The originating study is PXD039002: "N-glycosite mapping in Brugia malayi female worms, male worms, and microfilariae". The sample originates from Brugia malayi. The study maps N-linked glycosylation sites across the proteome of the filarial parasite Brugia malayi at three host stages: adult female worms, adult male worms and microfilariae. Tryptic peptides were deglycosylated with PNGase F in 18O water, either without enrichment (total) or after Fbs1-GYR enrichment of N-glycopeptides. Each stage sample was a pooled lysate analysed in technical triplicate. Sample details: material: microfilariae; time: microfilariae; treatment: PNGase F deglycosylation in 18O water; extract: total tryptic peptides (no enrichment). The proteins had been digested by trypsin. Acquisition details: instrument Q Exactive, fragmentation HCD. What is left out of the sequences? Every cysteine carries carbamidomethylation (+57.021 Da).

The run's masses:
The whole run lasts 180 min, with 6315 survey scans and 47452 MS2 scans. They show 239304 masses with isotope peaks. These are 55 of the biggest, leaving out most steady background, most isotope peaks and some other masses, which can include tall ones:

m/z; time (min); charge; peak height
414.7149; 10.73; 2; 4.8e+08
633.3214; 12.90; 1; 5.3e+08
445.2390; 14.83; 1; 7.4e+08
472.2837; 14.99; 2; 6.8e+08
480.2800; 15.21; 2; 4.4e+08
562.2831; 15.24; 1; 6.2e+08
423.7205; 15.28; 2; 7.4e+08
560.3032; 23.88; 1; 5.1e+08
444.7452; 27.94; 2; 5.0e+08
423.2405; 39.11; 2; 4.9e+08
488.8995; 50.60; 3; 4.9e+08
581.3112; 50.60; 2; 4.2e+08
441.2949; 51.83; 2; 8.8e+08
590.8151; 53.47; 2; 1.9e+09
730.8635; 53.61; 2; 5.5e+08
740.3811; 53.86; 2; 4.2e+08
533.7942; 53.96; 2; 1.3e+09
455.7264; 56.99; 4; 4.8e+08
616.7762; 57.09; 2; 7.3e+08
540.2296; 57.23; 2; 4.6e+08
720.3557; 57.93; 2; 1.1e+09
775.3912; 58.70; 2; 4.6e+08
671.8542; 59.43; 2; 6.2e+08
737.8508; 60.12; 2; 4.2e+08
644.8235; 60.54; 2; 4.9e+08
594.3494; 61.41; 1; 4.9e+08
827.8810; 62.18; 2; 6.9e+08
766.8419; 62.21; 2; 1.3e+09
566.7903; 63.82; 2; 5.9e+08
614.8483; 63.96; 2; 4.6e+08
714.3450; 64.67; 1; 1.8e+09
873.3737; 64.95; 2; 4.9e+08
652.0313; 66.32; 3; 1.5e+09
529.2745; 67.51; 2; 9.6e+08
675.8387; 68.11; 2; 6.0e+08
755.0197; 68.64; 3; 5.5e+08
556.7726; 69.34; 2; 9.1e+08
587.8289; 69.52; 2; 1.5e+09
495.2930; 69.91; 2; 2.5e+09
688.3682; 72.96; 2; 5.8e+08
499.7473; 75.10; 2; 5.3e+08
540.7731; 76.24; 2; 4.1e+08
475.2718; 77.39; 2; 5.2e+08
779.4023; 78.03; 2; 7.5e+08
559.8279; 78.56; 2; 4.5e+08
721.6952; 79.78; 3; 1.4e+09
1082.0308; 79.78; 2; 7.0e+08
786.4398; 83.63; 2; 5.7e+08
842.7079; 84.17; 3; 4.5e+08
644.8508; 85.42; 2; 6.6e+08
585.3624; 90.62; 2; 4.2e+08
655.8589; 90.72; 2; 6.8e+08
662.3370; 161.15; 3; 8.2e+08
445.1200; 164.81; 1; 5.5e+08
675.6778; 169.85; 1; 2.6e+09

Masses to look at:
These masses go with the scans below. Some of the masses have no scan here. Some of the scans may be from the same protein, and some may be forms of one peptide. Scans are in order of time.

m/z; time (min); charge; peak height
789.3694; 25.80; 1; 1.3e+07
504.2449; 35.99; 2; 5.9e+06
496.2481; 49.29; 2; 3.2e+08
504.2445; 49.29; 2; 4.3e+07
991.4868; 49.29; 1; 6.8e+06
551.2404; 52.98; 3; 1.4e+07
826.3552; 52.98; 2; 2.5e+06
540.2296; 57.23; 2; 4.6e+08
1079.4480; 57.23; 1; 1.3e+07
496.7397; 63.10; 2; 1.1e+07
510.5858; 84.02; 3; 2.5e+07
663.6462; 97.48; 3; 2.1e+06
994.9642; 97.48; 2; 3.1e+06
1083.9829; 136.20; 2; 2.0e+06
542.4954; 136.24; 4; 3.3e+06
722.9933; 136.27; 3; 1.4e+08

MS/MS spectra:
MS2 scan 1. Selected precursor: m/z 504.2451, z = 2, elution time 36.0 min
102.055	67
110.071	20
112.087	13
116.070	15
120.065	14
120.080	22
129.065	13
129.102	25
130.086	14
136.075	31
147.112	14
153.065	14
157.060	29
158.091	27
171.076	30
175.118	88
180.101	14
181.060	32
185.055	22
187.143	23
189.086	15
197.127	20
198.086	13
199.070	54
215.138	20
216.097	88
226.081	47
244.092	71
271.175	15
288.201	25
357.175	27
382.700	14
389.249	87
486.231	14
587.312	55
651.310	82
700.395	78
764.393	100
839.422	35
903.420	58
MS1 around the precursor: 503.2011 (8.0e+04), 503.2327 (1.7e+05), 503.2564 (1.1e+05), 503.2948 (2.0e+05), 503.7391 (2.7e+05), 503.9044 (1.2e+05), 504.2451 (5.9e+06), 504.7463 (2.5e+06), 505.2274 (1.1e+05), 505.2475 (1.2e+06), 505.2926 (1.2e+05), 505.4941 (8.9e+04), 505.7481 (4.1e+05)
Leading candidate: NELM[+15.9949]DTIR - near certain
Peaks accounted for: 175.118 is y1; 288.201 is y2; 389.249 is y3; 651.310 is y5; 764.393 is y6; 382.700 is y6(2+); 244.092 is b2; 357.175 is b3; 158.091 is y1-17; 271.175 is y2-17; 587.312 is y5-64; 700.395 is y6-64; 226.081 is b2-18; 216.097 is a2; 187.143 is int. TI-28; 197.127 is int. TI-18; 215.138 is int. TI; 102.055 is immonium E; 112.087 is immonium R-17

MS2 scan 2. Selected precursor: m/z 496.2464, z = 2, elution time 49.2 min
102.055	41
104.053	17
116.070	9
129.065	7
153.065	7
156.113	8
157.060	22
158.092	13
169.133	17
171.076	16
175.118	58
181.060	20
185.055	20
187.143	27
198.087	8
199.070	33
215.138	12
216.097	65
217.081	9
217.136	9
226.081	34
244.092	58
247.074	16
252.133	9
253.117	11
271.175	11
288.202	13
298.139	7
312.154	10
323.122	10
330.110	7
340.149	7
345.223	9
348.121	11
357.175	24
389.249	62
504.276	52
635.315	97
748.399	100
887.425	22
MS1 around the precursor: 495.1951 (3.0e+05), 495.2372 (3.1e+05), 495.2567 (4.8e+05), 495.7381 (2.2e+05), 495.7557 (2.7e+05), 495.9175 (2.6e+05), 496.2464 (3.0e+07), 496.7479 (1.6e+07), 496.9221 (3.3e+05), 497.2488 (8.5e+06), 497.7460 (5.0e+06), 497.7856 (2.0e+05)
Against scan 1, this peptide measures about 16.00 Da lighter. Shared peaks include scan 1's b2, b3, y1, y2 and y3. Moved by the same mass: that scan's y5 to 635.315, y6 to 748.399.
Leading candidate: NELMDTIR - near certain
Peaks accounted for: 175.118 is y1; 288.202 is y2; 389.249 is y3; 504.276 is y4; 635.315 is y5; 748.399 is y6; 244.092 is b2; 357.175 is b3; 158.092 is y1-17; 271.175 is y2-17; 226.081 is b2-18; 340.149 is b3-17; 216.097 is a2; 187.143 is int. TI-28; 199.070 is int. DT-18; 215.138 is int. TI; 217.081 is int. DT; 247.074 is int. MD; 330.110 is int. MDT-18; 348.121 is int. MDT; 102.055 is immonium E; 104.053 is immonium M

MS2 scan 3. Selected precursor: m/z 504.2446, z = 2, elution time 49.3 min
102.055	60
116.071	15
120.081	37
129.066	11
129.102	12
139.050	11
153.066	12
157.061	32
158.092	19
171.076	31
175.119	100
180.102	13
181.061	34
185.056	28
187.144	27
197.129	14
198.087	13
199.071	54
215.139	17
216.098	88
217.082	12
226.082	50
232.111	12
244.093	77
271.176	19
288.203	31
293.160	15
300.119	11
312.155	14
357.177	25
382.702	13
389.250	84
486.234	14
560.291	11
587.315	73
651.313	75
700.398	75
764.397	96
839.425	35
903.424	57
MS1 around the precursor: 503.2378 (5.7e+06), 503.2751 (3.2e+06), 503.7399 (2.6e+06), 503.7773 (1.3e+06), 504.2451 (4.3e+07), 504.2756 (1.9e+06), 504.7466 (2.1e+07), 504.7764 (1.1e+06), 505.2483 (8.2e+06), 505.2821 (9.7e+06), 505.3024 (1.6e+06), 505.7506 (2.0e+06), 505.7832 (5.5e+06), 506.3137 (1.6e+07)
The same precursor as scan 1, but 13 min later. Recurring here: scan 1's b2, b3, y1, y2, y3, y5, y6 and y6(2+).
Leading candidate: NELM[+15.9949]DTIR - near certain
Peaks accounted for: 175.119 is y1; 288.203 is y2; 389.250 is y3; 651.313 is y5; 764.397 is y6; 382.702 is y6(2+); 244.093 is b2; 357.177 is b3; 158.092 is y1-17; 271.176 is y2-17; 587.315 is y5-64; 700.398 is y6-64; 226.082 is b2-18; 216.098 is a2; 187.144 is int. TI-28; 197.129 is int. TI-18; 199.071 is int. DT-18; 215.139 is int. TI; 217.082 is int. DT; 102.055 is immonium E

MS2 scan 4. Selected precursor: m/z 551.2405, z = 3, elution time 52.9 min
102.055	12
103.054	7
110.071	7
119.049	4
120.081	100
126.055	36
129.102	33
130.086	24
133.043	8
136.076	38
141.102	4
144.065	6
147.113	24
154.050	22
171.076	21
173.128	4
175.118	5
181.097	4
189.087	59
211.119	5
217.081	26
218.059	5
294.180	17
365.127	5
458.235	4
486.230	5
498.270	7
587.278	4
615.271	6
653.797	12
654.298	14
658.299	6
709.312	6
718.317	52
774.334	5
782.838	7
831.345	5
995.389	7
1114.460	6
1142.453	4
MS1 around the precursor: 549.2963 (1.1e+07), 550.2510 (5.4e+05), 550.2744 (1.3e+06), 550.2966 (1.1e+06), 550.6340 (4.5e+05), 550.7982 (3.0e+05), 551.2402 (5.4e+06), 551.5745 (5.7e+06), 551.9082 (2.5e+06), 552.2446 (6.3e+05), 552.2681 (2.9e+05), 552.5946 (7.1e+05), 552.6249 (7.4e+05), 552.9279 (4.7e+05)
Leading candidate: SEEAREEYCGFFK - near certain
Peaks accounted for: 147.113 is y1; 294.180 is y2; 498.270 is y4; 658.299 is y5; 653.797 is y10(2+); 718.317 is y11(2+); 782.838 is y12(2+); 217.081 is b2; 831.345 is b7; 129.102 is y1-18; 130.086 is y1-17; 709.312 is y11-18(2+); 189.087 is a2; 218.059 is int. CG; 365.127 is int. CGF; 486.230 is int. EEAR; 102.055 is immonium E; 120.081 is immonium F; 133.043 is immonium C(cam); 136.076 is immonium Y; 654.298 is y10(2+) isotope

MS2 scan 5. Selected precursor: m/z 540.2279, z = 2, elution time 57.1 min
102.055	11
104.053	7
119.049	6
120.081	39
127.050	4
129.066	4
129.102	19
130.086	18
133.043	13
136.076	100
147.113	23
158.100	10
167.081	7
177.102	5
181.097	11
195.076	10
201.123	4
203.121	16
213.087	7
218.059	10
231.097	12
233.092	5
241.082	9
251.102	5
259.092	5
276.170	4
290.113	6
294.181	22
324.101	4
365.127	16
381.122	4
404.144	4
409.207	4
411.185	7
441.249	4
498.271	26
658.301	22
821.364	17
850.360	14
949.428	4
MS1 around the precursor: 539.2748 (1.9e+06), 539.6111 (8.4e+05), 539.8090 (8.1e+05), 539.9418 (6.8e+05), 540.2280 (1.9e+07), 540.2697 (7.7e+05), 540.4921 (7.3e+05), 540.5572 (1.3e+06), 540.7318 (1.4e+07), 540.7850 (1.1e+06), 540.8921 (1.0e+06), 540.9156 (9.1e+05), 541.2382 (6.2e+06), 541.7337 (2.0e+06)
Compared with scan 4, the neutral mass is about 572.26 Da lighter. Recurring here: scan 4's y1, y2, y4 and y5. Moved by the same mass: scan 4's b7 to 259.092 (b2 here).
Leading candidate: EEYCGFFK - near certain
Peaks accounted for: 147.113 is y1; 294.181 is y2; 441.249 is y3; 498.271 is y4; 658.301 is y5; 821.364 is y6; 411.185 is y6(2+); 259.092 is b2; 129.102 is y1-18; 130.086 is y1-17; 276.170 is y2-18; 241.082 is b2-18; 404.144 is b3-18; 102.055 is a1; 231.097 is a2; 218.059 is int. CG; 324.101 is int. YC; 365.127 is int. CGF; 381.122 is int. YCG; 120.081 is immonium F; 133.043 is immonium C(cam); 136.076 is immonium Y

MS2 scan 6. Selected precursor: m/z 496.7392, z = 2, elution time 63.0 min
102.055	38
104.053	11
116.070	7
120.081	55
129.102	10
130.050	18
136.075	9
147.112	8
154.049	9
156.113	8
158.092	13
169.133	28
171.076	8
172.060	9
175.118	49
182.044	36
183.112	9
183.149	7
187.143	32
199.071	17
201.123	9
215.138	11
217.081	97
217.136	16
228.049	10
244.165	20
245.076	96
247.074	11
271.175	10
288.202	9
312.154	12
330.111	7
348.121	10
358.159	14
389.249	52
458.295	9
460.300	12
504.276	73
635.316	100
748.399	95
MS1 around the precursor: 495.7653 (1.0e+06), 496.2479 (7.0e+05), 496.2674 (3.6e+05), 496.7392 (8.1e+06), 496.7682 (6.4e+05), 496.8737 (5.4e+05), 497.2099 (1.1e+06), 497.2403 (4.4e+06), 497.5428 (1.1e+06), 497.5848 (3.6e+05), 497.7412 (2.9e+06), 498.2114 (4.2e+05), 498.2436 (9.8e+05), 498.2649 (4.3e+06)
Against scan 2, the neutral mass is about 0.99 Da heavier. Recurring here: that scan's y1, y2, y3, y4, y5 and y6. Shifted by that mass: that scan's b2 to 245.076, b3 to 358.159.
Leading candidate: N[+0.9840]ELMDTIR - very likely
Peaks accounted for: 175.118 is y1; 288.202 is y2; 389.249 is y3; 504.276 is y4; 635.316 is y5; 748.399 is y6; 245.076 is b2; 358.159 is b3; 158.092 is y1-17; 271.175 is y2-17; 228.049 is b2-17; 217.081 is a2; 187.143 is int. TI-28; 215.138 is int. TI; 247.074 is int. MD; 330.111 is int. MDT-18; 348.121 is int. MDT; 102.055 is immonium E; 104.053 is immonium M

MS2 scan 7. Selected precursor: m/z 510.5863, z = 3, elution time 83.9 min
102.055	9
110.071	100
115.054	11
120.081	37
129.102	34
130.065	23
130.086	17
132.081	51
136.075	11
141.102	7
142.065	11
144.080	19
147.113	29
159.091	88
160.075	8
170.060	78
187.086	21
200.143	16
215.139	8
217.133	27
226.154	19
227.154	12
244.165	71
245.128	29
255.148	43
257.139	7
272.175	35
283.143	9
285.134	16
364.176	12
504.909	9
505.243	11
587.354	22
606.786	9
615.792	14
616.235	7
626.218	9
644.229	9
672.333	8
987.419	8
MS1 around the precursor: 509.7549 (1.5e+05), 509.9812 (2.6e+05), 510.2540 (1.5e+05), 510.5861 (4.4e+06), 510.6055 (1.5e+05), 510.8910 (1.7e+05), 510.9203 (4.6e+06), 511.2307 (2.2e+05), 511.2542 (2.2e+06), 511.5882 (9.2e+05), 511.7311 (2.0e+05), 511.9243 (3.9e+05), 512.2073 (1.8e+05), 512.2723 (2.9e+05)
Leading candidate: WIEDDFHPFVPK - very likely
Peaks accounted for: 147.113 is y1; 244.165 is y2; 587.354 is y5; 615.792 is y10(2+); 672.333 is y11(2+); 129.102 is y1-18; 130.086 is y1-17; 226.154 is y2-18; 606.786 is y10-18(2+); 272.175 is a2; 504.909 is prec-17(3+); 217.133 is int. PF-28; 245.128 is int. PF; 257.139 is int. FH-28; 285.134 is int. FH; 102.055 is immonium E; 110.071 is immonium H; 120.081 is immonium F; 159.091 is immonium W; 505.243 is prec-17(3+) isotope

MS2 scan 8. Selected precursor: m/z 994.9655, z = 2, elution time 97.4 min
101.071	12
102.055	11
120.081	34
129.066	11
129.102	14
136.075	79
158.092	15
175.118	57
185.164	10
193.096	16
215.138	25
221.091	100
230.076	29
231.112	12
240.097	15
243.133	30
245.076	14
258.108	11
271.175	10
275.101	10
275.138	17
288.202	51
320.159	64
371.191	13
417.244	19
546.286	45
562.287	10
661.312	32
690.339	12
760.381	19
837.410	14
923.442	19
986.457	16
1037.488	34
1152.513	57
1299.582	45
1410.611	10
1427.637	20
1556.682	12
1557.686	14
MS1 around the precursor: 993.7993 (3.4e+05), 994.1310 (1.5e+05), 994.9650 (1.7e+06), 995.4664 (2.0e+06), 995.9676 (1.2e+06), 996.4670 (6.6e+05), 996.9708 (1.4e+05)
Leading candidate: YGVLEQFDNYVDEELR - near certain
Peaks accounted for: 175.118 is y1; 288.202 is y2; 417.244 is y3; 546.286 is y4; 661.312 is y5; 760.381 is y6; 923.442 is y7; 1037.488 is y8; 1152.513 is y9; 1299.582 is y10; 1427.637 is y11; 1556.682 is y12; 221.091 is b2; 320.159 is b3; 562.287 is b5; 690.339 is b6; 837.410 is b7; 158.092 is y1-17; 271.175 is y2-17; 1410.611 is y11-17; 193.096 is a2; 986.457 is prec-17(2+); 215.138 is int. LE-28; 230.076 is int. DN; 240.097 is int. EQ-18; 243.133 is int. LE; 245.076 is int. DE; 258.108 is int. EQ; 371.191 is int. LEQ; 101.071 is immonium Q; 102.055 is immonium E; 120.081 is immonium F; 136.075 is immonium Y; 1557.686 is y12 isotope

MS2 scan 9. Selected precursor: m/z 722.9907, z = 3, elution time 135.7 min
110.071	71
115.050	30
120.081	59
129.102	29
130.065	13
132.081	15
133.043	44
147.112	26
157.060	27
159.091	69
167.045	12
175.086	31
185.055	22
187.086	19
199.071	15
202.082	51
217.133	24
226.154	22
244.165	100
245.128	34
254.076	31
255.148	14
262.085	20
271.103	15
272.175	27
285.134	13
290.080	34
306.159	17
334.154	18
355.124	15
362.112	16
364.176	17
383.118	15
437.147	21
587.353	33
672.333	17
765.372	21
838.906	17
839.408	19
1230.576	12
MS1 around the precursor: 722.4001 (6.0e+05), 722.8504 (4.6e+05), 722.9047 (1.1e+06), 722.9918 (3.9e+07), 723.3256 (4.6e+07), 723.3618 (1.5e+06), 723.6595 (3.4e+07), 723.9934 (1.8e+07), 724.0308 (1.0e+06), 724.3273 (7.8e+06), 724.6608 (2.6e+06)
Compared with scan 7, this peptide measures about 637.21 Da heavier. Recurring here: that scan's y1, y2, y5 and y11(2+).
Leading candidate: SNCEFWIEDDFHPFVPK - near certain
Peaks accounted for: 147.112 is y1; 244.165 is y2; 587.353 is y5; 1230.576 is y10; 672.333 is y11(2+); 765.372 is y12(2+); 838.906 is y13(2+); 202.082 is b2; 362.112 is b3; 129.102 is y1-18; 226.154 is y2-18; 185.055 is b2-17; 217.133 is int. PF-28; 245.128 is int. PF; 262.085 is int. CE-28; 285.134 is int. FH; 290.080 is int. CE; 306.159 is int. FW-28; 334.154 is int. FW; 437.147 is int. CEF; 110.071 is immonium H; 120.081 is immonium F; 133.043 is immonium C(cam); 159.091 is immonium W; 839.408 is y13(2+) isotope

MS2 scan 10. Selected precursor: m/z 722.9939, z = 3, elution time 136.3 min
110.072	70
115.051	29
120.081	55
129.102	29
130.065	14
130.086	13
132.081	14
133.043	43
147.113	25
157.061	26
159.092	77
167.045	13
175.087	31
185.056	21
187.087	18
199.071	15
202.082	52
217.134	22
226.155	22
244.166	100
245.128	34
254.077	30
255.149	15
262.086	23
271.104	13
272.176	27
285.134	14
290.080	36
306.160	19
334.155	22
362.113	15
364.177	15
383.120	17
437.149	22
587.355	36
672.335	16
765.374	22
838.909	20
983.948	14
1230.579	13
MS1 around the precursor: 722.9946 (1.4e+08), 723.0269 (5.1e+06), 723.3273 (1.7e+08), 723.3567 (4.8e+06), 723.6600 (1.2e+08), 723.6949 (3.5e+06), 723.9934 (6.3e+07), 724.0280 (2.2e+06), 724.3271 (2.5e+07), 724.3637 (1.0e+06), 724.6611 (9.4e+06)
Same precursor as scan 9. Recurring here: that scan's b3, y1, y2, y5, y10, y11(2+), y12(2+) and y13(2+).
Leading candidate: SNCEFWIEDDFHPFVPK - near certain
Peaks accounted for: 147.113 is y1; 244.166 is y2; 587.355 is y5; 1230.579 is y10; 672.335 is y11(2+); 765.374 is y12(2+); 838.909 is y13(2+); 202.082 is b2; 362.113 is b3; 129.102 is y1-18; 130.086 is y1-17; 226.155 is y2-18; 185.056 is b2-17; 217.134 is int. PF-28; 245.128 is int. PF; 262.086 is int. CE-28; 285.134 is int. FH; 290.080 is int. CE; 306.160 is int. FW-28; 334.155 is int. FW; 437.149 is int. CEF; 110.072 is immonium H; 120.081 is immonium F; 133.043 is immonium C(cam); 159.092 is immonium W

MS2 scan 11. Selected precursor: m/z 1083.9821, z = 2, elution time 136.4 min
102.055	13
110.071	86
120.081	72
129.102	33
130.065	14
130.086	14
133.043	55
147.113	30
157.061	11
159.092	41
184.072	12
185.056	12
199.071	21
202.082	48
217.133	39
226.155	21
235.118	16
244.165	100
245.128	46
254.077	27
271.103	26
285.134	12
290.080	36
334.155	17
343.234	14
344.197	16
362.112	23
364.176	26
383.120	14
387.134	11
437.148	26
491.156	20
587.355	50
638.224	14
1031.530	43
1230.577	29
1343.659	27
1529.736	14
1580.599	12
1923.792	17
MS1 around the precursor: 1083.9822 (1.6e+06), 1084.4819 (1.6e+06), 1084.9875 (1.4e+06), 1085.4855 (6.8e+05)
The same neutral mass as scan 9, in a different charge state. Recurring here: that scan's b2, b3, y1, y2, y5 and y10.
Leading candidate: SNCEFWIEDDFHPFVPK - near certain
Peaks accounted for: 147.113 is y1; 244.165 is y2; 343.234 is y3; 587.355 is y5; 1230.577 is y10; 1343.659 is y11; 1529.736 is y12; 202.082 is b2; 362.112 is b3; 491.156 is b4; 638.224 is b5; 1580.599 is b12; 1923.792 is b15; 129.102 is y1-18; 130.086 is y1-17; 226.155 is y2-18; 184.072 is b2-18; 185.056 is b2-17; 217.133 is int. PF-28; 235.118 is int. HP; 245.128 is int. PF; 285.134 is int. FH; 290.080 is int. CE; 334.155 is int. FW; 344.197 is int. PFV; 437.148 is int. CEF; 102.055 is immonium E; 110.071 is immonium H; 120.081 is immonium F; 133.043 is immonium C(cam); 159.092 is immonium W

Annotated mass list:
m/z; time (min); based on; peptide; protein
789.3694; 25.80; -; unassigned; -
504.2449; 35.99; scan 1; NELM[+15.9949]DTIR; 17DIII
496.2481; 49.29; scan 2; NELMDTIR; 17DIII
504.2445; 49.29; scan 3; NELM[+15.9949]DTIR; 17DIII
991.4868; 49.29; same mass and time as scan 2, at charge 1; NELMDTIR; 17DIII
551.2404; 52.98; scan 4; SEEAREEYCGFFK; 17DIII
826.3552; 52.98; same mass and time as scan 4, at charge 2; SEEAREEYCGFFK; 17DIII
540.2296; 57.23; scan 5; EEYCGFFK; 17DIII
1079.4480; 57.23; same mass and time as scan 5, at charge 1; EEYCGFFK; 17DIII
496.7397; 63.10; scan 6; N[+0.9840]ELMDTIR; 17DIII
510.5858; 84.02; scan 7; WIEDDFHPFVPK; 17DIII
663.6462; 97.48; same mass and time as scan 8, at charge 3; YGVLEQFDNYVDEELR; 17DIII
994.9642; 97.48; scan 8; YGVLEQFDNYVDEELR; 17DIII
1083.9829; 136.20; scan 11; SNCEFWIEDDFHPFVPK; 17DIII
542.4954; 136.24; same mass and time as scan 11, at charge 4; SNCEFWIEDDFHPFVPK; 17DIII
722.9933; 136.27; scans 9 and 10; SNCEFWIEDDFHPFVPK; 17DIII

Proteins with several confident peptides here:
- Scans 1, 2, 3, 4, 5, 6, 7, 8, 9, 10 and 11: 6 peptides of Bm10631 (17DIII, Q71TT6). These scans cover residues 27-56, 63-70 and 76-91 of its 206 residues.